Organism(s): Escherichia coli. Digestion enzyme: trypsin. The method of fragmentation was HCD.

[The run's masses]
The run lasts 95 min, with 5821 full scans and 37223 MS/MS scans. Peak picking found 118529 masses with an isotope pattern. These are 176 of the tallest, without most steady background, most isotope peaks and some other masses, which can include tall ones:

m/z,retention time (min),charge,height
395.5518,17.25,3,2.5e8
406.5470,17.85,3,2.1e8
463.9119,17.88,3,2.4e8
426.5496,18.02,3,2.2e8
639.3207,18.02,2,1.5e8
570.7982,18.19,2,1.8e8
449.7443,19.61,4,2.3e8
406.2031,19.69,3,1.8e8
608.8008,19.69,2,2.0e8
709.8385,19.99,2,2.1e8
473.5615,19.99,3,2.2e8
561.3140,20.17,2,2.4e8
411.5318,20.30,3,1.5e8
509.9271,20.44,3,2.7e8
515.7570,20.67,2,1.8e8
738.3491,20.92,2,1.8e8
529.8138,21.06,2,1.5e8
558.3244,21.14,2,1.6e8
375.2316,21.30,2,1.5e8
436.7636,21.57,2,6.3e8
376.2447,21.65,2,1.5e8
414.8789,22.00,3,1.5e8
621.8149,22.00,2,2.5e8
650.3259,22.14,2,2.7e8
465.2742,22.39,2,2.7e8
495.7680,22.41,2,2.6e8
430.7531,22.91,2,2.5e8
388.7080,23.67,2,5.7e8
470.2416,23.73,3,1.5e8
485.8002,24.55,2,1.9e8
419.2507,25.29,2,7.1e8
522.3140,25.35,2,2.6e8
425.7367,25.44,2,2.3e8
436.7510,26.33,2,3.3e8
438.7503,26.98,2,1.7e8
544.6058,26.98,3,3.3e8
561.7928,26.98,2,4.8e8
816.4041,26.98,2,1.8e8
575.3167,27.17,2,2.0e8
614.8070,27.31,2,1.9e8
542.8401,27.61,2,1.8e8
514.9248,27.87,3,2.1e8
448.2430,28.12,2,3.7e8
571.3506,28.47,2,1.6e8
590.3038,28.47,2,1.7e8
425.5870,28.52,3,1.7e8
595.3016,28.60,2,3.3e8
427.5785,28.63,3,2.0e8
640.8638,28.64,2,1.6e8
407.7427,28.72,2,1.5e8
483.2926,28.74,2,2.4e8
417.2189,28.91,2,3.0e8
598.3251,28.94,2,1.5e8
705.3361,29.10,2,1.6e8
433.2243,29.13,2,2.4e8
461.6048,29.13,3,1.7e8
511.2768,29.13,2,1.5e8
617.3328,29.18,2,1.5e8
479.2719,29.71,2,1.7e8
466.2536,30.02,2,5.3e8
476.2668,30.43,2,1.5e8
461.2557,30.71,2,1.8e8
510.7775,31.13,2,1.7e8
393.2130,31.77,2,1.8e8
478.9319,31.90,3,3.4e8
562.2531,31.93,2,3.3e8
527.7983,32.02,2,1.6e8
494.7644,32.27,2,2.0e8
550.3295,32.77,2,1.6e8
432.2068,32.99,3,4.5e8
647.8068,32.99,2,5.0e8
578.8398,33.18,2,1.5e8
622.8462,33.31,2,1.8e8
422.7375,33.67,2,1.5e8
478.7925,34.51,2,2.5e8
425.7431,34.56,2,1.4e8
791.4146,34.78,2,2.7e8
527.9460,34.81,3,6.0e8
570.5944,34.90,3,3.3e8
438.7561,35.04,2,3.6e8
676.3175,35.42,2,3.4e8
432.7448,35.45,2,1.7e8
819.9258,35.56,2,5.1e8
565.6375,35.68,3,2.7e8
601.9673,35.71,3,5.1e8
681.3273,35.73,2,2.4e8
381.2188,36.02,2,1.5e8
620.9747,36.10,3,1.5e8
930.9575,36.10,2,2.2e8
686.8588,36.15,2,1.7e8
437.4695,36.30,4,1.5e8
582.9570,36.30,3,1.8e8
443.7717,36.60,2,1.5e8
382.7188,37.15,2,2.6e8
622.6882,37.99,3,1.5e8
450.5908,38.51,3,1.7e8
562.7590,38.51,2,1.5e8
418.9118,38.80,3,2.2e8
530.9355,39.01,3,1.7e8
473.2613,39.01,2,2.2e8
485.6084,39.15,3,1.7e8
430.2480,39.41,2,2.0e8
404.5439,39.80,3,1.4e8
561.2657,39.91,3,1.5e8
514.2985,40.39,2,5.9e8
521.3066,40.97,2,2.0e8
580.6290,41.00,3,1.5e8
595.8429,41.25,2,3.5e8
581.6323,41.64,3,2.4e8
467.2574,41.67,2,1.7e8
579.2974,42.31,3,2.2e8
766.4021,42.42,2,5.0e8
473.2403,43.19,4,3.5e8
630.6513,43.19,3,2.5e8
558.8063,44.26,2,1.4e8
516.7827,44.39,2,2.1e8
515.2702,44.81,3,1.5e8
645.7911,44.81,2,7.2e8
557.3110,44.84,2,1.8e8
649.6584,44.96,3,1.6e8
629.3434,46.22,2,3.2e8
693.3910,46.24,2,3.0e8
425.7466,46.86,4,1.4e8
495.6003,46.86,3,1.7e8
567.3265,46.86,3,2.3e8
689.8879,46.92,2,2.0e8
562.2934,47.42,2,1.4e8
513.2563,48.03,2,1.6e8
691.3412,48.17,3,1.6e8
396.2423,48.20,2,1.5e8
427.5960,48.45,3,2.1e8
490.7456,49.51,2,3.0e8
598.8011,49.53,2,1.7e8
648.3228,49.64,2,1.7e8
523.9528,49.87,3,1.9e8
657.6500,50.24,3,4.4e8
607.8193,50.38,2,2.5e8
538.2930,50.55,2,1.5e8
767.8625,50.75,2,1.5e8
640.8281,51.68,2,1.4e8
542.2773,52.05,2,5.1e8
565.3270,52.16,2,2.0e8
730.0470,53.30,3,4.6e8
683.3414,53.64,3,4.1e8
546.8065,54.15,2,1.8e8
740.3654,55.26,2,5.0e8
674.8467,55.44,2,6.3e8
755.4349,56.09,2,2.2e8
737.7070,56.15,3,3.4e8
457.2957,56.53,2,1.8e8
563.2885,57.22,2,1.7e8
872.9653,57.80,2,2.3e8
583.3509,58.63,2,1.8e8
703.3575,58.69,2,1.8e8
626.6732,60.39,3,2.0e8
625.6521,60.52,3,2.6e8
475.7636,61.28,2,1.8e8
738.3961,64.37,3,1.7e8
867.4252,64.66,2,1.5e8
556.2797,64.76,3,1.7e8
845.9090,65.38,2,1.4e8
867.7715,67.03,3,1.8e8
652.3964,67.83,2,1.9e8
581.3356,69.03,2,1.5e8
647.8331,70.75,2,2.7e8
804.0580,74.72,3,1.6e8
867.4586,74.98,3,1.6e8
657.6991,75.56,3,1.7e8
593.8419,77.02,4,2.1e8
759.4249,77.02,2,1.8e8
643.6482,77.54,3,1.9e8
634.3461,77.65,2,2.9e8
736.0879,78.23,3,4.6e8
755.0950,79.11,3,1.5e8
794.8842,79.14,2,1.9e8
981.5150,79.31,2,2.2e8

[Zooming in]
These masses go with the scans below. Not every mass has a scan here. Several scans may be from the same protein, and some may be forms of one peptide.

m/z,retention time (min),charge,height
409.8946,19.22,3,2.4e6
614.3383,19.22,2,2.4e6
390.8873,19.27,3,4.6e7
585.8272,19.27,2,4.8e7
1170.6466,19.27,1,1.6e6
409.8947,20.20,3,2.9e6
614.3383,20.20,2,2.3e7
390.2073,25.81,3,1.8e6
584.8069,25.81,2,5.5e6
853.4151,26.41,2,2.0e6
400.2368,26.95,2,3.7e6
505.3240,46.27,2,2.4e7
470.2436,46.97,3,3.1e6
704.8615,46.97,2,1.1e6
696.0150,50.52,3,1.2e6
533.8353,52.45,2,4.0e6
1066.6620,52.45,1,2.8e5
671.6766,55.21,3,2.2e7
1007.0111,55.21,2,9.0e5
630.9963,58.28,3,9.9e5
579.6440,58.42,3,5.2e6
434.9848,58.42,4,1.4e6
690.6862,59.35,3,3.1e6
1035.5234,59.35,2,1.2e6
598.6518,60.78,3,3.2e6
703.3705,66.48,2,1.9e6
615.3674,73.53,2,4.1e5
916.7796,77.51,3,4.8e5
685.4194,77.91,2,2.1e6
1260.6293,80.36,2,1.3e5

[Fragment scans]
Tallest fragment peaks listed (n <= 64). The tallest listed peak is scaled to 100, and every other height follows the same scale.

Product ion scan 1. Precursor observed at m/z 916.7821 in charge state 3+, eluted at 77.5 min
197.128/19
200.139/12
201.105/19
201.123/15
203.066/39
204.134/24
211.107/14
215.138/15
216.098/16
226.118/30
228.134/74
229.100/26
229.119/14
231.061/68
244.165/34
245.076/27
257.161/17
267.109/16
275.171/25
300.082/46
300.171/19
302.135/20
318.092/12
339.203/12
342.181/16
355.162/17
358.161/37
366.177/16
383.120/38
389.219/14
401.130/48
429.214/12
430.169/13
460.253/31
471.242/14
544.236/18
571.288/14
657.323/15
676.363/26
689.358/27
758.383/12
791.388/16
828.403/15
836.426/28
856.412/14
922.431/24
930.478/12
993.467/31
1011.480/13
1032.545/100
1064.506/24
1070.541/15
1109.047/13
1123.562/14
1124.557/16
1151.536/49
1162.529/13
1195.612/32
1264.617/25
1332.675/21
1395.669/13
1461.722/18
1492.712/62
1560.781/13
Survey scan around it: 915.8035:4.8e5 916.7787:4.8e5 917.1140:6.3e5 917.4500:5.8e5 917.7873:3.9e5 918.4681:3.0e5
Interpreted peaks:
m/z 204.134: y2 +GK
m/z 275.171: y3 +A
m/z 460.253: y5 +GQ
m/z 689.358: y7 +TQ
m/z 836.426: y8 +F
m/z 1032.545: y10 +PV
m/z 1195.612: y11 +Y
m/z 1332.675: y12 +H
m/z 1461.722: y13 +E
m/z 1560.781: y14 +V
m/z 930.478: y16^2 +WL
m/z 1109.047: y19^2 +DEI
m/z 231.061: b2 +DD
m/z 318.092: b3 +S
m/z 257.161: y3-18
m/z 571.288: y6-17
m/z 300.082: b3-18
m/z 401.130: b4-18
m/z 203.066: a2
m/z 358.161: int(LDE)
m/z 366.177: int(VEH)
m/z 429.214: int(EIW)
m/z 430.169: int(EHY)
m/z 471.242: int(LDEI)
Suggested sequence: DDSTLDEIWLVEHYPVFTQGQAGK, probability 90%

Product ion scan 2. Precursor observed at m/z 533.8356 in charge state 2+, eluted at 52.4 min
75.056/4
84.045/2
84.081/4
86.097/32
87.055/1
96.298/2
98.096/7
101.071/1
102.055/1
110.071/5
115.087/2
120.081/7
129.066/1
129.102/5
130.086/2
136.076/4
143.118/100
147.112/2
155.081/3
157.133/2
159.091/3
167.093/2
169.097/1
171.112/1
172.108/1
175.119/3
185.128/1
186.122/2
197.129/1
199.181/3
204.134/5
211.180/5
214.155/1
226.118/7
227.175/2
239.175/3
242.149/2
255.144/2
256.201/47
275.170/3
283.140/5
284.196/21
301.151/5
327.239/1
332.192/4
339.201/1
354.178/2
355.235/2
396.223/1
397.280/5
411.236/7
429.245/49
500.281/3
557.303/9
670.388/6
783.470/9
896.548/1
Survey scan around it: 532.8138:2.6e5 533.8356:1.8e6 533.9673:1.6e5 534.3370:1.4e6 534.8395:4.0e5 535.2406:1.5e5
Interpreted peaks:
m/z 147.112: y1 +K
m/z 204.134: y2 +G
m/z 275.170: y3 +A
m/z 332.192: y4 +G
m/z 429.245: y5 +P
m/z 500.281: y6 +A
m/z 557.303: y7 +G
m/z 670.388: y8 +L
m/z 783.470: y9 +L
m/z 896.548: y10 +I
m/z 171.112: b1 +[+57.0215]-I
m/z 284.196: b2 +I
m/z 397.280: b3 +L
m/z 129.102: y1-18
m/z 130.086: y1-17
m/z 186.122: y2-18
m/z 143.118: a1
m/z 256.201: a2
m/z 101.071: int(GA-28)
m/z 129.066: int(GA)
m/z 155.081: int(PG)
m/z 169.097: int(AP)
m/z 199.181: int(IL-28)
m/z 226.118: int(GAP)
m/z 227.175: int(IL)
m/z 242.149: int(LGA)
m/z 283.140: int(GAPG)
m/z 339.201: int(LGAP)
m/z 355.235: int(LLGA)
m/z 84.081: imm K-17
m/z 86.097: imm L/I
Suggested sequence: [+57.0215]-IILLGAPGAGK, probability 90%

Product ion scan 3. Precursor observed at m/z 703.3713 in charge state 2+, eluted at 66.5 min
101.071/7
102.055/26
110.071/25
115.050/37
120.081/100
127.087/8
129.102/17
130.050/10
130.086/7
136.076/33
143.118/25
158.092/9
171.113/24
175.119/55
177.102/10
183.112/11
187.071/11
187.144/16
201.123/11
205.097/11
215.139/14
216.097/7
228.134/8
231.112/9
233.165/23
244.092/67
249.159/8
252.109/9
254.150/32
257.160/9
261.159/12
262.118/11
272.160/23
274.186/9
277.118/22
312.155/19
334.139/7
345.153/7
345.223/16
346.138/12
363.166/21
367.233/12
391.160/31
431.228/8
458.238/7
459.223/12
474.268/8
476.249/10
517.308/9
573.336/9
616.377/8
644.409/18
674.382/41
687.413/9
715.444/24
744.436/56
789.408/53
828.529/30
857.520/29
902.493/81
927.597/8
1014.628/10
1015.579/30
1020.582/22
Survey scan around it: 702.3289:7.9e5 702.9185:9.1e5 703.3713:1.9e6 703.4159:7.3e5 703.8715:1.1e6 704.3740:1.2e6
Interpreted peaks:
m/z 175.119: y1 +R
m/z 274.186: y2 +V
m/z 345.223: y3 +A
m/z 474.268: y4 +E
m/z 573.336: y5 +V
m/z 674.382: y6 +T
m/z 789.408: y7 +D
m/z 902.493: y8 +I
m/z 1015.579: y9 +I
m/z 115.050: b2 +GG
m/z 244.092: b3 +E
m/z 391.160: b4 +F
m/z 158.092: y1-17
m/z 257.160: y2-17
m/z 216.097: a3
m/z 363.166: a4
m/z 183.112: int(TV-18)
m/z 187.071: int(GE)
m/z 201.123: int(TV)
m/z 233.165: int(FI-28)
m/z 261.159: int(FI)
m/z 277.118: int(EF)
m/z 334.139: int(GEF)
m/z 102.055: imm E
m/z 120.081: imm F
Suggested sequence: GGEFIIDTVEAVR, probability 99%
Probably mixed in: AVTLYLGAVAATVR (2+, m/z 702.92): b2 171.113, b3 272.160, y5 517.308, y6 616.377, y7 687.413, y8 744.436, y9 857.520, y10 1020.582

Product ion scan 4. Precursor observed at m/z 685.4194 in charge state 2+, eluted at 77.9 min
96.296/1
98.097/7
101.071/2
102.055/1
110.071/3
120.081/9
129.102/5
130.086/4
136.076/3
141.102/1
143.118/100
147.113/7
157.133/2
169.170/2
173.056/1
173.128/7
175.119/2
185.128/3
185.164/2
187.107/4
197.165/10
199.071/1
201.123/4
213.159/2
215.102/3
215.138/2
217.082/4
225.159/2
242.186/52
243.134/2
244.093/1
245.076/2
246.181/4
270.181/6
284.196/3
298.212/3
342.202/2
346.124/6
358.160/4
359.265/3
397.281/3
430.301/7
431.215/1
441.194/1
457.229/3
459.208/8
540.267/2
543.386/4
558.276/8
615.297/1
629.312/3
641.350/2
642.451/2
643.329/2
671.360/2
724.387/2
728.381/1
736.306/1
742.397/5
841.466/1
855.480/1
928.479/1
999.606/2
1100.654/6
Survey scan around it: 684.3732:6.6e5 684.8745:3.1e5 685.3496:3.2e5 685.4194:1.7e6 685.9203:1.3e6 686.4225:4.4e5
Interpreted peaks:
m/z 147.113: y1 +K
m/z 246.181: y2 +V
m/z 359.265: y3 +L
m/z 430.301: y4 +A
m/z 543.386: y5 +I
m/z 642.451: y6 +V
m/z 999.606: y9 +DEL
m/z 1100.654: y10 +T
m/z 270.181: b2 +[+57.0215]-LV
m/z 615.297: b5 +TDE
m/z 728.381: b6 +L
m/z 129.102: y1-18
m/z 130.086: y1-17
m/z 143.118: a1
m/z 242.186: a2
m/z 157.133: int(IA-28)
m/z 173.128: int(VT-28)
m/z 185.128: int(IA)
m/z 185.164: int(LV-28)
m/z 199.071: int(TD-18)
m/z 201.123: int(VT)
m/z 213.159: int(LV)
m/z 215.138: int(EL-28)
m/z 217.082: int(TD)
m/z 243.134: int(EL)
m/z 245.076: int(DE)
m/z 284.196: int(VIA)
m/z 298.212: int(IAL)
m/z 342.202: int(ELV)
m/z 346.124: int(TDE)
m/z 358.160: int(DEL)
m/z 397.281: int(LVIA)
m/z 457.229: int(DELV)
m/z 459.208: int(TDEL)
m/z 102.055: imm E
Suggested sequence: [+57.0215]-LVTDELVIALVK, probability 75%

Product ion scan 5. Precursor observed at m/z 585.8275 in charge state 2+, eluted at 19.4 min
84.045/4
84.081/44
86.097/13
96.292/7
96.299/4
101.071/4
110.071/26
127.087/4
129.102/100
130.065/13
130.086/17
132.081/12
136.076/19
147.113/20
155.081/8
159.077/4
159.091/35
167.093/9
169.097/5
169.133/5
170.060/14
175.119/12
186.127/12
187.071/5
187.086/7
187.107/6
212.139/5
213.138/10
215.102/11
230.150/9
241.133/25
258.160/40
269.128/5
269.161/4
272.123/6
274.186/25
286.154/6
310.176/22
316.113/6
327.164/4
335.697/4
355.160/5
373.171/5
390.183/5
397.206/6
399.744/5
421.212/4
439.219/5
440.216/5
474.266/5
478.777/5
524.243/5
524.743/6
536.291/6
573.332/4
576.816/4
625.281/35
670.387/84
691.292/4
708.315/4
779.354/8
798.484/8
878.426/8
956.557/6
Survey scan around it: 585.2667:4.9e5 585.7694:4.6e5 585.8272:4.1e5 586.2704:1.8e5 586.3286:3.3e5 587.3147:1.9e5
Interpreted peaks:
m/z 175.119: y1 +R
m/z 274.186: y2 +V
m/z 474.266: y4 +AE
m/z 573.332: y5 +V
m/z 670.387: y6 +P
m/z 335.697: y6^2
m/z 798.484: y7 +K
m/z 399.744: y7^2
m/z 956.557: y9 +GT
m/z 478.777: y9^2
m/z 536.291: y10^2 +D
m/z 215.102: b2 +VD
m/z 272.123: b3 +G
m/z 373.171: b4 +T
m/z 355.160: b4-18
m/z 187.107: a2
m/z 576.816: precursor-18^2
m/z 397.206: int(PVAE)
m/z 84.045: imm E-18
m/z 84.081: imm K-17
Suggested sequence: VDGTKPVAEVR, probability 99%

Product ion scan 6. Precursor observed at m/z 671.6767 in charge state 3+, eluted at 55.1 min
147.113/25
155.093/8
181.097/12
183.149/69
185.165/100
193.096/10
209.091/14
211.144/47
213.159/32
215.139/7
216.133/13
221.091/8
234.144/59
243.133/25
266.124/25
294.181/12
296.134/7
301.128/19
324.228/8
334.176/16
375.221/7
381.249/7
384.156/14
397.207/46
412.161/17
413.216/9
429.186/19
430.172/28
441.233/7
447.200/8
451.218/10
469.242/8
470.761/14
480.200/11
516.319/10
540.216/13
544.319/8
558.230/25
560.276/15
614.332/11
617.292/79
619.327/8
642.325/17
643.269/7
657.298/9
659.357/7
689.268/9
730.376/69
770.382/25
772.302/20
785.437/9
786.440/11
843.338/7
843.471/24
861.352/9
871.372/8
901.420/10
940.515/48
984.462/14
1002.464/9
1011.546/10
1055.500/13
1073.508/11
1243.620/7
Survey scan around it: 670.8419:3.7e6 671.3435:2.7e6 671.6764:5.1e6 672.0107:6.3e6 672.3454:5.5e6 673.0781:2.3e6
Interpreted peaks:
m/z 147.113: y1 +K
m/z 234.144: y2 +S
m/z 397.207: y3 +Y
m/z 560.276: y4 +Y
m/z 617.292: y5 +G
m/z 730.376: y6 +I
m/z 940.515: y8 +PL
m/z 470.761: y8^2
m/z 1011.546: y9 +A
m/z 213.159: b2 +LV
m/z 642.325: b5 +EYH
m/z 770.382: b6 +Q
m/z 901.420: b7 +M
m/z 451.218: b7^2
m/z 1002.464: b8 +T
m/z 1073.508: b9 +A
m/z 216.133: y2-18
m/z 984.462: b8-18
m/z 1055.500: b9-18
m/z 185.165: a2
m/z 614.332: a5
m/z 183.149: int(PL-28)
m/z 193.096: int(GY-28)
m/z 211.144: int(PL)
m/z 221.091: int(GY)
m/z 266.124: int(HQ)
m/z 301.128: int(YH)
m/z 324.228: int(PLI)
m/z 334.176: int(IGY)
m/z 381.249: int(PLIG)
m/z 384.156: int(GYY)
m/z 412.161: int(EYH-18)
m/z 429.186: int(YHQ)
m/z 430.172: int(EYH)
m/z 558.230: int(EYHQ)
Suggested sequence: LVEYHQMTAPLIGYYSK, probability 99%

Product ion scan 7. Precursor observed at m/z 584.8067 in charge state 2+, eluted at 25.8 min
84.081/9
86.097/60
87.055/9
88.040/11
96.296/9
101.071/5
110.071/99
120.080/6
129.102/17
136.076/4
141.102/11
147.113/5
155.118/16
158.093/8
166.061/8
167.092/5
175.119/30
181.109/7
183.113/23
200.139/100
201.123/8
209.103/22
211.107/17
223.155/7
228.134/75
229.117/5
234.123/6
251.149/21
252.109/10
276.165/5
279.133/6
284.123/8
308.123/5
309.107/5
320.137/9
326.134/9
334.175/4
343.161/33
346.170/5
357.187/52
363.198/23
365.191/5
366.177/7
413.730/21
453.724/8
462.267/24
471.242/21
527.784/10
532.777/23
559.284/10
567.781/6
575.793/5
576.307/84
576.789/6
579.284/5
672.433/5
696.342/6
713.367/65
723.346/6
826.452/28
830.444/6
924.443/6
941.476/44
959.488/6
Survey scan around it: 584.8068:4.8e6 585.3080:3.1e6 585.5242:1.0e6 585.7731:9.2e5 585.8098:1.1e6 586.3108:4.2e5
Interpreted peaks:
m/z 175.119: y1 +R
m/z 276.165: y2 +T
m/z 363.198: y3 +S
m/z 462.267: y4 +V
m/z 576.307: y5 +N
m/z 713.367: y6 +H
m/z 357.187: y6^2
m/z 826.452: y7 +L
m/z 413.730: y7^2
m/z 941.476: y8 +D
m/z 471.242: y8^2
m/z 527.784: y9^2 +L
m/z 228.134: b2 +NL
m/z 343.161: b3 +D
m/z 158.093: y1-17
m/z 346.170: y3-17
m/z 559.284: y5-17
m/z 696.342: y6-17
m/z 924.443: y8-17
m/z 211.107: b2-17
m/z 326.134: b3-17
m/z 87.055: a1
m/z 200.139: a2
m/z 201.123: int(LD-28)
m/z 223.155: int(LH-28)
m/z 229.117: int(LD)
m/z 251.149: int(LH)
m/z 252.109: int(HN)
m/z 365.191: int(LHN)
m/z 366.177: int(DLH)
m/z 86.097: imm L/I
m/z 88.040: imm D
m/z 110.071: imm H
Suggested sequence: NLDLHNVSTR, probability 99%

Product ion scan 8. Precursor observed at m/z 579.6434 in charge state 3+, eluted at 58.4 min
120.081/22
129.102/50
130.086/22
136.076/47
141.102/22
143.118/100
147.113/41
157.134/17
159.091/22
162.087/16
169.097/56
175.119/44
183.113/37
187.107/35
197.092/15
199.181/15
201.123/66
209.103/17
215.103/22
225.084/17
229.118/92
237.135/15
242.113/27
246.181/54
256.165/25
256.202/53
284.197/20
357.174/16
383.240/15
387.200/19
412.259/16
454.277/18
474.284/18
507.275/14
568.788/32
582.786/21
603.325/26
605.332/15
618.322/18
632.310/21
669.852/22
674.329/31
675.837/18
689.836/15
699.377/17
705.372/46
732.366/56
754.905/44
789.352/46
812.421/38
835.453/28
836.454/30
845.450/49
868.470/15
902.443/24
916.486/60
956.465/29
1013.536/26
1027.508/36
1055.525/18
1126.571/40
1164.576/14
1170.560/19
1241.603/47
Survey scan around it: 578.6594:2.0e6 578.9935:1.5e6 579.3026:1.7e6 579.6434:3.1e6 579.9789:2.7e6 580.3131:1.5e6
Interpreted peaks:
m/z 147.113: y1 +K
m/z 246.181: y2 +V
m/z 383.240: y3 +H
m/z 454.277: y4 +A
m/z 605.332: y10^2
m/z 669.852: y11^2 +E
m/z 705.372: y12^2 +A
m/z 754.905: y13^2 +V
m/z 812.421: y14^2 +D
m/z 229.118: b2 +ID
m/z 129.102: y1-18
m/z 130.086: y1-17
m/z 201.123: a2
Suggested sequence: IDVAEELDRLEAHVK, probability 99%

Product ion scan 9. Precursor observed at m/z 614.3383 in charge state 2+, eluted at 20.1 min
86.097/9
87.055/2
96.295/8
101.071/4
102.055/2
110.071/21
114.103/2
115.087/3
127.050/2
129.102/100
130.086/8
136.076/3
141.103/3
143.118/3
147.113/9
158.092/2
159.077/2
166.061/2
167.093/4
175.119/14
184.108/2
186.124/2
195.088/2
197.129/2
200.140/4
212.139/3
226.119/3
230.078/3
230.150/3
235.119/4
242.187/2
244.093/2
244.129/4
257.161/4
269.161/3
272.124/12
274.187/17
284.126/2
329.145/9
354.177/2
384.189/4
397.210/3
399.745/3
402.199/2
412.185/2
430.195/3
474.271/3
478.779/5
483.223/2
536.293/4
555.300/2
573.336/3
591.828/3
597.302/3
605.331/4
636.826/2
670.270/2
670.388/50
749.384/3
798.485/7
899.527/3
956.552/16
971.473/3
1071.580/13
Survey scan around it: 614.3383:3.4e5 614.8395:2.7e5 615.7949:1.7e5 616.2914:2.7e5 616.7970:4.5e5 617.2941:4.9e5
Against scan 5, the neutral mass is about 57.02 Da heavier. The peaks in common include scan 5's y4, y5, y6, y7, y7^2, y9, y9^2 and y10^2. Shifted by that mass: scan 5's b2 to 272.124, b3 to 329.145, b4 to 430.195.
Interpreted peaks:
m/z 175.119: y1 +R
m/z 274.187: y2 +V
m/z 474.271: y4 +AE
m/z 573.336: y5 +V
m/z 670.388: y6 +P
m/z 798.485: y7 +K
m/z 399.745: y7^2
m/z 899.527: y8 +T
m/z 956.552: y9 +G
m/z 478.779: y9^2
m/z 1071.580: y10 +D
m/z 536.293: y10^2
m/z 272.124: b2 +[+57.0215]-VD
m/z 329.145: b3 +G
m/z 430.195: b4 +T
m/z 158.092: y1-17
m/z 257.161: y2-17
m/z 412.185: b4-18
m/z 129.102: a1
m/z 244.129: a2
m/z 402.199: a4
m/z 605.331: precursor-18^2
m/z 159.077: int(GT)
m/z 197.129: int(PV)
m/z 212.139: int(TK-18)
m/z 230.150: int(TK)
m/z 397.210: int(PVAE)
m/z 102.055: imm E
Suggested sequence: [+57.0215]-VDGTKPVAEVR, probability 85%

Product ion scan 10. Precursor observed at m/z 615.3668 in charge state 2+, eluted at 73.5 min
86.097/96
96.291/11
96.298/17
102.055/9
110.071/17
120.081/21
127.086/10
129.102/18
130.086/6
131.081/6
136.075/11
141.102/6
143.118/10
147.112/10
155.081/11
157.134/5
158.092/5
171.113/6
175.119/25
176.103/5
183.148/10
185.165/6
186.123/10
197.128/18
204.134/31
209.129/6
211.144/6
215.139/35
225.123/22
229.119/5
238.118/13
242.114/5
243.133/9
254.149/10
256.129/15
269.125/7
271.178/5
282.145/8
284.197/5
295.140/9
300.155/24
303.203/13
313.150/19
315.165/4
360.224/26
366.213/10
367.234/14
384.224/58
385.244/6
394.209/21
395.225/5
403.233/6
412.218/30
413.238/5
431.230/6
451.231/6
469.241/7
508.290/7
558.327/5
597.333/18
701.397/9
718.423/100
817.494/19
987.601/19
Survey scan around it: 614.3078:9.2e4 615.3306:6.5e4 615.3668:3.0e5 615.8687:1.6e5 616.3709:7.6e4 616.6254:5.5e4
Interpreted peaks:
m/z 175.119: y1 +R
m/z 508.290: y4 +GYL
m/z 718.423: y6 +PL
m/z 817.494: y7 +V
m/z 987.601: y9 +GL
m/z 243.133: b2 +EL
m/z 300.155: b3 +G
m/z 413.238: b4 +L
m/z 158.092: y1-17
m/z 271.178: y2-17
m/z 701.397: y6-17
m/z 225.123: b2-18
m/z 282.145: b3-18
m/z 395.225: b4-18
m/z 102.055: a1
m/z 215.139: a2
m/z 385.244: a4
m/z 143.118: int(LG-28)
m/z 171.113: int(LG)
m/z 183.148: int(PL-28)
m/z 197.128: int(VP)
m/z 211.144: int(PL)
m/z 284.197: int(LGL)
m/z 367.234: int(GLVP)
m/z 431.230: int(PLGY)
m/z 86.097: imm L/I
m/z 136.075: imm Y
Suggested sequence: ELGLVPLGYLR, probability 99%

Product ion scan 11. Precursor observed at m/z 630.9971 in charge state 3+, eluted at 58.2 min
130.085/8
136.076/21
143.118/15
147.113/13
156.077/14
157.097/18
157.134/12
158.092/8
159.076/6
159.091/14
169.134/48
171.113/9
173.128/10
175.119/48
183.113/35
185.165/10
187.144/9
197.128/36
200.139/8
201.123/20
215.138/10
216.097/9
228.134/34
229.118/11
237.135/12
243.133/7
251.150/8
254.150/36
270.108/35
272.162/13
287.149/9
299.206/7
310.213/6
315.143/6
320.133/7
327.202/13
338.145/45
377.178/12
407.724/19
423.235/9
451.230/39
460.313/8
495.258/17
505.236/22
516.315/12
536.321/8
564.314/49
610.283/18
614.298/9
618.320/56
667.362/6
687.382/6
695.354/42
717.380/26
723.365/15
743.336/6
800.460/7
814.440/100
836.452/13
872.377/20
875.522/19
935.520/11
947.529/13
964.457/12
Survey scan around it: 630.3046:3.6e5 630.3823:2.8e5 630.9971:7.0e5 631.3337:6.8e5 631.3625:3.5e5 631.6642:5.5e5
Interpreted peaks:
m/z 175.119: y1 +R
m/z 377.178: y3 +SD
m/z 505.236: y4 +Q
m/z 618.320: y5 +I
m/z 814.440: y7 +PV
m/z 407.724: y7^2
m/z 338.145: b3 +AEH
m/z 451.230: b4 +I
m/z 564.314: b5 +L
m/z 695.354: b6 +M
m/z 964.457: b9 +PGD
m/z 158.092: y1-17
m/z 320.133: b3-18
m/z 423.235: a4
m/z 536.321: a5
m/z 667.362: a6
m/z 169.134: int(PV-28)
m/z 197.128: int(PV)
m/z 201.123: int(DI-28)
m/z 216.097: int(QS)
m/z 229.118: int(DI)
m/z 251.150: int(HI)
m/z 270.108: int(PGD)
m/z 310.213: int(IPV)
Suggested sequence: AEHILMPGDIPVIQSDR, probability 99%

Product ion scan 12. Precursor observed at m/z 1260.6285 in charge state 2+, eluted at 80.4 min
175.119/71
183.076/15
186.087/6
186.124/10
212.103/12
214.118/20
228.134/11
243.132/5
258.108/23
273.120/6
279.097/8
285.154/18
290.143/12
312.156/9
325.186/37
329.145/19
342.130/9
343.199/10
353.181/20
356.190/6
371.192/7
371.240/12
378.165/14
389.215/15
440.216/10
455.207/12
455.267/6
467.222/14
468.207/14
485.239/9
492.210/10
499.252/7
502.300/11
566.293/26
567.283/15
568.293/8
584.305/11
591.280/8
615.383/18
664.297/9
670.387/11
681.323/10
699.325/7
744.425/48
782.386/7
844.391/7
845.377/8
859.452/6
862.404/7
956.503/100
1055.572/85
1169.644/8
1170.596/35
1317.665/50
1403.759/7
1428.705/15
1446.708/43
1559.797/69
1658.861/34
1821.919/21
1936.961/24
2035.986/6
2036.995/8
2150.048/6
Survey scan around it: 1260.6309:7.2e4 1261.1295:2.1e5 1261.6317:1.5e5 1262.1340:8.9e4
Interpreted peaks:
m/z 175.119: y1 +R
m/z 290.143: y2 +D
m/z 389.215: y3 +V
m/z 502.300: y4 +I
m/z 615.383: y5 +L
m/z 744.425: y6 +E
m/z 859.452: y7 +D
m/z 956.503: y8 +P
m/z 1055.572: y9 +V
m/z 1170.596: y10 +D
m/z 1317.665: y11 +F
m/z 1446.708: y12 +E
m/z 1559.797: y13 +L
m/z 1658.861: y14 +V
m/z 1821.919: y15 +Y
m/z 1936.961: y16 +D
m/z 2150.048: y18 +NV
m/z 258.108: b3 +EAG
m/z 371.192: b4 +I
m/z 485.239: b5 +N
m/z 584.305: b6 +V
m/z 699.325: b7 +D
m/z 862.404: b8 +Y
m/z 273.120: y2-17
m/z 1428.705: y12-18
m/z 183.076: b2-18
m/z 353.181: b4-18
m/z 467.222: b5-18
m/z 468.207: b5-17
m/z 566.293: b6-18
m/z 567.283: b6-17
m/z 681.323: b7-18
m/z 844.391: b8-18
m/z 845.377: b8-17
m/z 343.199: a4
m/z 186.124: int(NV-28)
m/z 214.118: int(NV)
m/z 228.134: int(IN)
m/z 243.132: int(LE)
m/z 279.097: int(DY)
m/z 285.154: int(GIN)
m/z 312.156: int(DVP)
m/z 329.145: int(NVD)
m/z 342.130: int(PDE)
m/z 356.190: int(AGIN)
m/z 378.165: int(VDY)
m/z 492.210: int(NVDY)
m/z 568.293: int(PDELI)
Suggested sequence: EAGINVDYVLEFDVPDELIVDR, probability 99%

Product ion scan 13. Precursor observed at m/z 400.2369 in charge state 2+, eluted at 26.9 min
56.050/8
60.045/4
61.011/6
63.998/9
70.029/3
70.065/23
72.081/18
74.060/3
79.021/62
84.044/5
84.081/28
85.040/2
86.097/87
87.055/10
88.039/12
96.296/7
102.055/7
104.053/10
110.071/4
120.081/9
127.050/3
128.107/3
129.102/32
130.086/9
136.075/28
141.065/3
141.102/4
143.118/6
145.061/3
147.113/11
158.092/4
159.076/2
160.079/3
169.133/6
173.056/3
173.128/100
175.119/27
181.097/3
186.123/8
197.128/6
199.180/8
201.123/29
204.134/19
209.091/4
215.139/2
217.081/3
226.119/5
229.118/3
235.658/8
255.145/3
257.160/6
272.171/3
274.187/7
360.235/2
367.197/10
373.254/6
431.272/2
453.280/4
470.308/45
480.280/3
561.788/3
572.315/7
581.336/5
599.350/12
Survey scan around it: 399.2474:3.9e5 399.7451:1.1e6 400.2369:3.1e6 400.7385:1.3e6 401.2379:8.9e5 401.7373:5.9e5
Interpreted peaks:
m/z 175.119: y1 +R
m/z 274.187: y2 +V
m/z 373.254: y3 +V
m/z 470.308: y4 +P
m/z 235.658: y4^2
m/z 599.350: y5 +E
m/z 201.123: b2 +SL
m/z 158.092: y1-17
m/z 257.160: y2-17
m/z 453.280: y4-17
m/z 581.336: y5-18
m/z 60.045: a1
m/z 173.128: a2
m/z 169.133: int(PV-28)
m/z 197.128: int(PV)
m/z 70.065: imm P
m/z 72.081: imm V
m/z 84.044: imm E-18
m/z 86.097: imm L/I
m/z 102.055: imm E
Suggested sequence: SLEPVVR, probability 99%

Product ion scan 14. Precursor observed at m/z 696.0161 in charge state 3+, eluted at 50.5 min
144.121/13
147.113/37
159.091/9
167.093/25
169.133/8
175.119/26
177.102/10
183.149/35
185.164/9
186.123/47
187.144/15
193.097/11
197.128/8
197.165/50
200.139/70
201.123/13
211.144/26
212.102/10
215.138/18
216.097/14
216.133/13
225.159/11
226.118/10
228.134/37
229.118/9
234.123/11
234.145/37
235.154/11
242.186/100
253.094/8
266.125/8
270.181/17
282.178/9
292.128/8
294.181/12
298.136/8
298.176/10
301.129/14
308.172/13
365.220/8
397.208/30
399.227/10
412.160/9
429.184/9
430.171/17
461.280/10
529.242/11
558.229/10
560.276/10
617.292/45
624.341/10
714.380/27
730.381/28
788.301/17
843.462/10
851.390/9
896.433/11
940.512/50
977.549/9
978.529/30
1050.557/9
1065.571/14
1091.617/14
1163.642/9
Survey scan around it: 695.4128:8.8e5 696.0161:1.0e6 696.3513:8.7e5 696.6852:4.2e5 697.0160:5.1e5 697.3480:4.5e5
Against scan 6, this peptide measures about 73.02 Da heavier. Recurring here: scan 6's y1, y2, y3, y4, y5, y6 and y8.
Interpreted peaks:
m/z 147.113: y1 +K
m/z 234.145: y2 +S
m/z 397.208: y3 +Y
m/z 560.276: y4 +Y
m/z 617.292: y5 +G
m/z 730.381: y6 +I
m/z 843.462: y7 +L
m/z 940.512: y8 +P
m/z 270.181: b2 +[+57.0215]-LV
m/z 399.227: b3 +E
m/z 216.133: y2-18
m/z 529.242: b8-18^2
m/z 242.186: a2
m/z 412.160: int(EYH-18)
m/z 430.171: int(EYH)
m/z 558.229: int(EYHQ)
Suggested sequence: [+57.0215]-LVEYHQM[+15.9949]TAPLIGYYSK, probability 75%

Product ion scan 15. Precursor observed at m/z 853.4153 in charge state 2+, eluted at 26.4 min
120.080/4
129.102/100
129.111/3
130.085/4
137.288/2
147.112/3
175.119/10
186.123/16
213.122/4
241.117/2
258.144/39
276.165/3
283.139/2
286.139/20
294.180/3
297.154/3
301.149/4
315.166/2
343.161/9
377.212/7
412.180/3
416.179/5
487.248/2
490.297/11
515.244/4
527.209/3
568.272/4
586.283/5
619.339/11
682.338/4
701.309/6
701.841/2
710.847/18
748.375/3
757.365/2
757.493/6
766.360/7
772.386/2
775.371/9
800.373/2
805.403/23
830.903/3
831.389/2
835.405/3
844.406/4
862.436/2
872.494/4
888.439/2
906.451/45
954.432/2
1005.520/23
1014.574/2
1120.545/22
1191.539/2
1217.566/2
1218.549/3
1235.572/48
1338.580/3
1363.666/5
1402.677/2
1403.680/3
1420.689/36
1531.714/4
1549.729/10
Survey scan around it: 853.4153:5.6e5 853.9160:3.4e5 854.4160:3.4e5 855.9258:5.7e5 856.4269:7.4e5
Interpreted peaks:
m/z 175.119: y1 +R
m/z 276.165: y2 +T
m/z 377.212: y3 +T
m/z 490.297: y4 +L
m/z 619.339: y5 +E
m/z 748.375: y6 +E
m/z 805.403: y7 +G
m/z 906.451: y8 +T
m/z 1005.520: y9 +V
m/z 1120.545: y10 +D
m/z 1235.572: y11 +D
m/z 1363.666: y12 +K
m/z 682.338: y12^2
m/z 1420.689: y13 +G
m/z 710.847: y13^2
m/z 1549.729: y14 +E
m/z 775.371: y14^2
m/z 286.139: b2 +[+57.0215]-VE
m/z 343.161: b3 +G
m/z 586.283: b5 +KD
m/z 701.309: b6 +D
m/z 800.373: b7 +V
m/z 1531.714: b14
m/z 766.360: b14^2
m/z 888.439: y8-18
m/z 1217.566: y11-18
m/z 1218.549: y11-17
m/z 1402.677: y13-18
m/z 701.841: y13-18^2
m/z 568.272: b5-18
m/z 129.102: a1
m/z 258.144: a2
m/z 315.166: a3
m/z 772.386: a7
m/z 844.406: precursor-18^2
m/z 186.123: int(GK)
m/z 301.149: int(GKD)
m/z 416.179: int(GKDD)
m/z 1403.680: y13-18 M+1
Suggested sequence: [+57.0215]-VEGKDDVTGEELTTR, probability 75%

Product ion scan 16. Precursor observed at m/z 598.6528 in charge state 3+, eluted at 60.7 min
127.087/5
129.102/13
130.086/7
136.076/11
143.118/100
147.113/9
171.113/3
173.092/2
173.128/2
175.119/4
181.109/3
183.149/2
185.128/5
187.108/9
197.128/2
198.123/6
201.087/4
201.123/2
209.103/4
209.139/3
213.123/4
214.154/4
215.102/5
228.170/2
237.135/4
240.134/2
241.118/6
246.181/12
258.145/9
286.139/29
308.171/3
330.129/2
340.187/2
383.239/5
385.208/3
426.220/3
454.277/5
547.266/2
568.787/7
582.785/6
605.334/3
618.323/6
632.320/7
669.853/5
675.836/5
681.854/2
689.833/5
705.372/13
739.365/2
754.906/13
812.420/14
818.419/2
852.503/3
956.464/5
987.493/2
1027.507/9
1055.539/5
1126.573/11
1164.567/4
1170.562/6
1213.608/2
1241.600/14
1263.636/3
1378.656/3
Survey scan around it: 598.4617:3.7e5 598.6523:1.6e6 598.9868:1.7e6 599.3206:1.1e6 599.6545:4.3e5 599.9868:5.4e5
Compared with scan 8, this peptide measures about 57.03 Da heavier. Shared peaks include scan 8's y2, y3, y4, y10^2, y11^2, y12^2, y13^2 and y14^2. Moved by the same mass: scan 8's b2 to 286.139.
Interpreted peaks:
m/z 147.113: y1 +K
m/z 246.181: y2 +V
m/z 383.239: y3 +H
m/z 454.277: y4 +A
m/z 852.503: y7 +RLE
m/z 605.334: y10^2 +ELD
m/z 669.853: y11^2 +E
m/z 705.372: y12^2 +A
m/z 754.906: y13^2 +V
m/z 812.420: y14^2 +D
m/z 171.113: b1 +[+57.0215]-I
m/z 286.139: b2 +D
m/z 385.208: b3 +V
m/z 129.102: y1-18
m/z 130.086: y1-17
m/z 228.170: y2-18
m/z 143.118: a1
m/z 258.145: a2
m/z 173.092: int(AE-28)
m/z 181.109: int(AH-28)
m/z 187.108: int(DV-28)
m/z 201.087: int(AE)
m/z 209.103: int(AH)
m/z 209.139: int(HV-28)
m/z 215.102: int(DV)
m/z 237.135: int(HV)
m/z 308.171: int(AHV)
m/z 330.129: int(AEE)
Suggested sequence: [+57.0215]-IDVAEELDRLEAHVK, probability 85%

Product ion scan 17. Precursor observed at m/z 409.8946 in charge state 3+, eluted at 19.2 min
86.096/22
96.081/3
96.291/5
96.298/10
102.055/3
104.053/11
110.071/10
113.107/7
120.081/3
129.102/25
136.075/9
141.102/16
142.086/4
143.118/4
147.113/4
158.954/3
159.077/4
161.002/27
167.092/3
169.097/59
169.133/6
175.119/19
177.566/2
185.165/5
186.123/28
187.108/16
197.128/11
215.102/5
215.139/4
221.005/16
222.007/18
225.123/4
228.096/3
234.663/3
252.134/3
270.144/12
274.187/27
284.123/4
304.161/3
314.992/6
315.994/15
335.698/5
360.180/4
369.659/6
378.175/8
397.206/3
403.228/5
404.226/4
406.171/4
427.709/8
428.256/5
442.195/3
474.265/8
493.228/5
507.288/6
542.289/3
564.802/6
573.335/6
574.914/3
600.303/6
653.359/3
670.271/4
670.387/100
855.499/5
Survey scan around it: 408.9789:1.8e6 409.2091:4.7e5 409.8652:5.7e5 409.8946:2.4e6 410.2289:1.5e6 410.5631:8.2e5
The same neutral mass as scan 9, in a different charge state. A modification may sit on another residue here, which would move the fragments between the two sites. The peaks in common include that scan's y1, y2, y4, y5 and y6.
Interpreted peaks:
m/z 175.119: y1 +R
m/z 274.187: y2 +V
m/z 403.228: y3 +E
m/z 474.265: y4 +A
m/z 573.335: y5 +V
m/z 670.387: y6 +P
m/z 335.698: y6^2
m/z 855.499: y7 +K[+57.0215]
m/z 428.256: y7^2
m/z 507.288: y9^2 +GT
m/z 564.802: y10^2 +D
m/z 215.102: b2 +VD
m/z 653.359: y6-17
m/z 187.108: a2
m/z 397.206: int(PVAE)
m/z 102.055: imm E
Suggested sequence: VDGTK[+57.0215]PVAEVR, probability 90%

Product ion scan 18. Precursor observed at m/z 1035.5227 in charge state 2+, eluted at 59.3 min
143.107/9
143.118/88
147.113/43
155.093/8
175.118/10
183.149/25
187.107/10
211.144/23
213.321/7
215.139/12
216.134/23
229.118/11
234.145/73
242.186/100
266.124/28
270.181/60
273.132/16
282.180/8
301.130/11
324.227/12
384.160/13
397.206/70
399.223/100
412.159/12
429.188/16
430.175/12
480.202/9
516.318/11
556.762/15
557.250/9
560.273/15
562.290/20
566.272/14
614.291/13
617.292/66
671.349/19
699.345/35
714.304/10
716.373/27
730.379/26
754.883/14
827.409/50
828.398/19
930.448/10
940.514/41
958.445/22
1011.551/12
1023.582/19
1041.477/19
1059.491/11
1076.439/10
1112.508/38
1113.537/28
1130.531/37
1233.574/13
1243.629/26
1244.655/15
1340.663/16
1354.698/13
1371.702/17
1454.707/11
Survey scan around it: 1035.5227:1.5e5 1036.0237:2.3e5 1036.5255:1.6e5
Relative to scan 6, the neutral mass is about 57.02 Da heavier. Recurring here: scan 6's y1, y2, y3, y4, y5, y6, y8 and y9. Moved by the same mass: scan 6's b2 to 270.181, b5 to 699.345, b6 to 827.409, b7 to 958.445, b8 to 1059.491.
Interpreted peaks:
m/z 147.113: y1 +K
m/z 234.145: y2 +S
m/z 397.206: y3 +Y
m/z 560.273: y4 +Y
m/z 617.292: y5 +G
m/z 730.379: y6 +I
m/z 940.514: y8 +PL
m/z 1011.551: y9 +A
m/z 1243.629: y11 +MT
m/z 1371.702: y12 +Q
m/z 754.883: y13^2 +H
m/z 270.181: b2 +[+57.0215]-LV
m/z 399.223: b3 +E
m/z 562.290: b4 +Y
m/z 699.345: b5 +H
m/z 827.409: b6 +Q
m/z 958.445: b7 +M
m/z 1059.491: b8 +T
m/z 1130.531: b9 +A
m/z 614.291: b10^2 +P
m/z 1340.663: b11 +L
m/z 216.134: y2-18
m/z 1041.477: b8-18
m/z 1112.508: b9-18
m/z 556.762: b9-18^2
m/z 557.250: b9-17^2
m/z 143.118: a1
m/z 242.186: a2
m/z 671.349: a5
m/z 930.448: a7
m/z 183.149: int(PL-28)
m/z 211.144: int(PL)
m/z 229.118: int(VE)
m/z 266.124: int(HQ)
m/z 273.132: int(YH-28)
m/z 282.180: int(APL)
m/z 301.130: int(YH)
m/z 324.227: int(PLI)
m/z 412.159: int(EYH-18)
m/z 429.188: int(YHQ)
m/z 430.175: int(EYH)
Suggested sequence: [+57.0215]-LVEYHQMTAPLIGYYSK, probability 70%

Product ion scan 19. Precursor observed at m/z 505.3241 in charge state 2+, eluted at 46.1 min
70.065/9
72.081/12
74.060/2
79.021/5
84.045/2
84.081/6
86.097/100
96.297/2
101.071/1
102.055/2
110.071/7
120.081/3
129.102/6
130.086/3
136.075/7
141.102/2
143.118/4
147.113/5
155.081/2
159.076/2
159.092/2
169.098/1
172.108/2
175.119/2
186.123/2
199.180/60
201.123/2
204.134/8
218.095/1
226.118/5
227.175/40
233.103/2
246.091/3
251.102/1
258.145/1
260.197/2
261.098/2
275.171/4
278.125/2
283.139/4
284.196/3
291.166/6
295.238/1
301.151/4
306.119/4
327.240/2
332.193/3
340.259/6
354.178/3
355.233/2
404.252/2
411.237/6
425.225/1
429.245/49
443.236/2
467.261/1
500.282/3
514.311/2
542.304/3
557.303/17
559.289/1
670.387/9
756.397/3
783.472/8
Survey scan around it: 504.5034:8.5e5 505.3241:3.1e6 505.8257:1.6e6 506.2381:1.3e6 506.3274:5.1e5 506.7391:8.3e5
Compared with scan 2, the neutral mass is about 57.02 Da lighter. The peaks in common include that scan's y2, y3, y4, y5, y6, y7, y8 and y9. Shifted by that mass: scan 2's b2 to 227.175, b3 to 340.259.
Interpreted peaks:
m/z 147.113: y1 +K
m/z 204.134: y2 +G
m/z 275.171: y3 +A
m/z 332.193: y4 +G
m/z 429.245: y5 +P
m/z 500.282: y6 +A
m/z 557.303: y7 +G
m/z 670.387: y8 +L
m/z 783.472: y9 +L
m/z 227.175: b2 +II
m/z 340.259: b3 +L
m/z 129.102: y1-18
m/z 130.086: y1-17
m/z 186.123: y2-18
m/z 258.145: y3-17
m/z 199.180: a2
m/z 141.102: int(AP-28)
m/z 155.081: int(PG)
m/z 169.098: int(AP)
m/z 226.118: int(GAP)
m/z 283.139: int(GAPG)
m/z 284.196: int(LLG)
m/z 355.233: int(LLGA)
m/z 70.065: imm P
m/z 84.081: imm K-17
m/z 86.097: imm L/I
Suggested sequence: IILLGAPGAGK, probability 99%

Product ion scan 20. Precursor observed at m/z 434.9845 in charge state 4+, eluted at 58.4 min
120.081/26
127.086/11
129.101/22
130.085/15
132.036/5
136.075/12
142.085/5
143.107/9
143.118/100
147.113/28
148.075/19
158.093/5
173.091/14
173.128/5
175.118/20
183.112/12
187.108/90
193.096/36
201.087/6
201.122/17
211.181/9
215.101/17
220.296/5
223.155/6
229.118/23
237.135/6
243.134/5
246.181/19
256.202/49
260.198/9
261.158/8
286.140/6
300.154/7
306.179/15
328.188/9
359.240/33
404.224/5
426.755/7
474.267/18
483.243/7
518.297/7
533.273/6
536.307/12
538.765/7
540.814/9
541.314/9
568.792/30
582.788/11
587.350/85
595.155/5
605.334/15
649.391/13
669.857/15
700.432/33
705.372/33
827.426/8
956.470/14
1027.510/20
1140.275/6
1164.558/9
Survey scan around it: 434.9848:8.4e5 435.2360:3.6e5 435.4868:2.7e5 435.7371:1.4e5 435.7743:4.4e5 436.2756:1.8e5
Same neutral mass as scan 8, at another charge and at about the same time. Recurring here: scan 8's b2, y1, y2, y10^2, y11^2 and y12^2.
Interpreted peaks:
m/z 147.113: y1 +K
m/z 246.181: y2 +V
m/z 426.755: y7^2
m/z 540.814: y9^2 +LD
m/z 605.334: y10^2 +E
m/z 669.857: y11^2 +E
m/z 705.372: y12^2 +A
m/z 229.118: b2 +ID
m/z 328.188: b3 +V
m/z 129.101: y1-18
m/z 130.085: y1-17
m/z 201.122: a2
m/z 286.140: int(DVA)
m/z 300.154: int(VAE)
m/z 541.314: y9^2 M+1
Suggested sequence: IDVAEELDRLEAHVK, probability 99%

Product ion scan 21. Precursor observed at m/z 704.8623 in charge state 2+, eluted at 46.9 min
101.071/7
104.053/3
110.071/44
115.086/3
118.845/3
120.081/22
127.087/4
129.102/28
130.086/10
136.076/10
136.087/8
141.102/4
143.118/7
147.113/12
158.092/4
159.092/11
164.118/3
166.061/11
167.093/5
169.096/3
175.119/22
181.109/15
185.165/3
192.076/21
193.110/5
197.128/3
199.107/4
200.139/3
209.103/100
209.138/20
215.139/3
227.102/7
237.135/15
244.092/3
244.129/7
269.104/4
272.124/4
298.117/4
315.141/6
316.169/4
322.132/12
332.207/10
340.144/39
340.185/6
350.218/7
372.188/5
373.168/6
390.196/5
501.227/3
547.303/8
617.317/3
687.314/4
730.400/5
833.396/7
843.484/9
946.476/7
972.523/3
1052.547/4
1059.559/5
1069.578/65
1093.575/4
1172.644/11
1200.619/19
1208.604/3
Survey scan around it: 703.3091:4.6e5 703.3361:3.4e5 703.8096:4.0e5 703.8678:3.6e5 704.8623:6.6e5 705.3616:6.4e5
Interpreted peaks:
m/z 175.119: y1 +R
m/z 617.317: y4 +QWQ
m/z 730.400: y5 +L
m/z 843.484: y6 +I
m/z 972.523: y7 +E
m/z 1069.578: y8 +P
m/z 1200.619: y9 +M
m/z 209.103: b2 +AH
m/z 340.144: b3 +M
m/z 158.092: y1-17
m/z 1052.547: y8-17
m/z 322.132: b3-18
m/z 181.109: a2
m/z 199.107: int(PE-28)
m/z 227.102: int(PE)
m/z 269.104: int(HM)
m/z 340.185: int(PEI)
m/z 101.071: imm Q
m/z 104.053: imm M
m/z 110.071: imm H
m/z 159.092: imm W
Suggested sequence: AHMPEILQWQR, probability 99%

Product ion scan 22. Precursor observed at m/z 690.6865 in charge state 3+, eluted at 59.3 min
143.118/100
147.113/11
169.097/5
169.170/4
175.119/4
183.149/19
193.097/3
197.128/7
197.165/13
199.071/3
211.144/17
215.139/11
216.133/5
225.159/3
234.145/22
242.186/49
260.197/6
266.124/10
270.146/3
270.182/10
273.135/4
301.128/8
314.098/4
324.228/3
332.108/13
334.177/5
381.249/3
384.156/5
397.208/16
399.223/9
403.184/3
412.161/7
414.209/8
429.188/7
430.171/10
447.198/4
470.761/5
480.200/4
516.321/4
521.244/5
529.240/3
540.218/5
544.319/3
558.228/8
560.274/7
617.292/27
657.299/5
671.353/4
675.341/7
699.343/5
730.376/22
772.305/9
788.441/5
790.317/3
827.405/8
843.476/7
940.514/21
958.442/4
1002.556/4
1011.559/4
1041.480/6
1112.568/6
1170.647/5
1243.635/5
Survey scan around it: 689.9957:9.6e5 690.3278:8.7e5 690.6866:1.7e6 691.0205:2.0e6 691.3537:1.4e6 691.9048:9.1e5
Compared with scan 6, the neutral mass is about 57.03 Da heavier. The peaks in common include scan 6's y2, y3, y4, y5, y6, y8, y8^2 and y9. Shifted by that mass: scan 6's b2 to 270.182, b5 to 699.343, b6 to 827.405, b7 to 958.442.
Interpreted peaks:
m/z 147.113: y1 +K
m/z 234.145: y2 +S
m/z 397.208: y3 +Y
m/z 560.274: y4 +Y
m/z 617.292: y5 +G
m/z 730.376: y6 +I
m/z 940.514: y8 +PL
m/z 470.761: y8^2
m/z 1011.559: y9 +A
m/z 1243.635: y11 +MT
m/z 270.182: b2 +[+57.0215]-LV
m/z 399.223: b3 +E
m/z 699.343: b5 +YH
m/z 827.405: b6 +Q
m/z 414.209: b6^2
m/z 958.442: b7 +M
m/z 216.133: y2-18
m/z 1041.480: b8-18
m/z 521.244: b8-18^2
m/z 143.118: a1
m/z 242.186: a2
m/z 671.353: a5
m/z 169.097: int(AP)
m/z 183.149: int(PL-28)
m/z 211.144: int(PL)
m/z 266.124: int(HQ)
m/z 270.146: int(TAP)
m/z 273.135: int(YH-28)
m/z 301.128: int(YH)
m/z 324.228: int(PLI)
m/z 334.177: int(IGY)
m/z 381.249: int(PLIG)
m/z 384.156: int(GYY)
m/z 412.161: int(EYH-18)
m/z 429.188: int(YHQ)
m/z 430.171: int(EYH)
m/z 529.240: int(VEYH)
m/z 558.228: int(EYHQ)
Suggested sequence: [+57.0215]-LVEYHQMTAPLIGYYSK, probability 75%

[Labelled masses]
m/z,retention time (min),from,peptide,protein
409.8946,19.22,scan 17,VDGTK[+57.0215]PVAEVR,adk
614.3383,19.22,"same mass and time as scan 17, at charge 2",VDGTK[+57.0215]PVAEVR,adk
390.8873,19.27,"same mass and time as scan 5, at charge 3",VDGTKPVAEVR,adk
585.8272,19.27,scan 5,VDGTKPVAEVR,adk
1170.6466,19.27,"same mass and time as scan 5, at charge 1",VDGTKPVAEVR,adk
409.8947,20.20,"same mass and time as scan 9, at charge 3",[+57.0215]-VDGTKPVAEVR,adk
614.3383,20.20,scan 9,[+57.0215]-VDGTKPVAEVR,adk
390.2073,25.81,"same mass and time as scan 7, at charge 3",NLDLHNVSTR,pcm
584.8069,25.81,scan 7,NLDLHNVSTR,pcm
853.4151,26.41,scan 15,[+57.0215]-VEGKDDVTGEELTTR (uncertain),"adk, if the peptide is right"
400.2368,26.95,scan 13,SLEPVVR,yicC
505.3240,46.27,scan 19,IILLGAPGAGK,adk
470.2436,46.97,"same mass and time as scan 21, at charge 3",AHMPEILQWQR,a variant or close relative of yicC
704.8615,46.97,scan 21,AHMPEILQWQR,a variant or close relative of yicC
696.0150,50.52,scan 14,[+57.0215]-LVEYHQM[+15.9949]TAPLIGYYSK (uncertain),"adk, if the peptide is right"
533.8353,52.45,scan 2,[+57.0215]-IILLGAPGAGK,adk
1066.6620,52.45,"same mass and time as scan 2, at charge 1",[+57.0215]-IILLGAPGAGK,adk
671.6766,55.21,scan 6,LVEYHQMTAPLIGYYSK,adk
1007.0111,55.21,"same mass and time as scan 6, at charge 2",LVEYHQMTAPLIGYYSK,adk
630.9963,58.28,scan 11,AEHILMPGDIPVIQSDR,lipB
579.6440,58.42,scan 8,IDVAEELDRLEAHVK,yicC
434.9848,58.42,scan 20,IDVAEELDRLEAHVK,yicC
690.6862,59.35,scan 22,[+57.0215]-LVEYHQMTAPLIGYYSK (uncertain),"adk, if the peptide is right"
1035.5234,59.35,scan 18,[+57.0215]-LVEYHQMTAPLIGYYSK (uncertain),"adk, if the peptide is right"
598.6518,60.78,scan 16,[+57.0215]-IDVAEELDRLEAHVK,yicC
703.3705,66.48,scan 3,GGEFIIDTVEAVR,pcm
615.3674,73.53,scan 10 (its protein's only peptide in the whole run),ELGLVPLGYLR,fadI (rests on one peptide)
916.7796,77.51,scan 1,DDSTLDEIWLVEHYPVFTQGQAGK,lipB
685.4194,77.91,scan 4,[+57.0215]-LVTDELVIALVK (uncertain),"adk, if the peptide is right"
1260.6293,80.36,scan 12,EAGINVDYVLEFDVPDELIVDR,adk

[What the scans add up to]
- Scans 1 and 11: 2 peptides of Octanoyltransferase (lipB, P60721). These scans cover residues 31-71 of its 213 residues.
- Scans 2, 5, 6, 9, 12, 17 and 19: 4 peptides of Adenylate kinase (adk, P69442). These scans cover residues 3-13, 98-119, 168-184 and 196-206 of its 214 residues. Scans 4, 14, 15, 18 and 22 may belong here too.
- Scans 3 and 7: 2 peptides of Protein-L-isoaspartate O-methyltransferase (pcm, P0A7A6). These scans cover residues 119-128 and 186-198 of its 208 residues.
- Scans 8, 13, 16, 20 and 21: 3 peptides of Endoribonuclease YicC (yicC, P23839) or of its close relatives.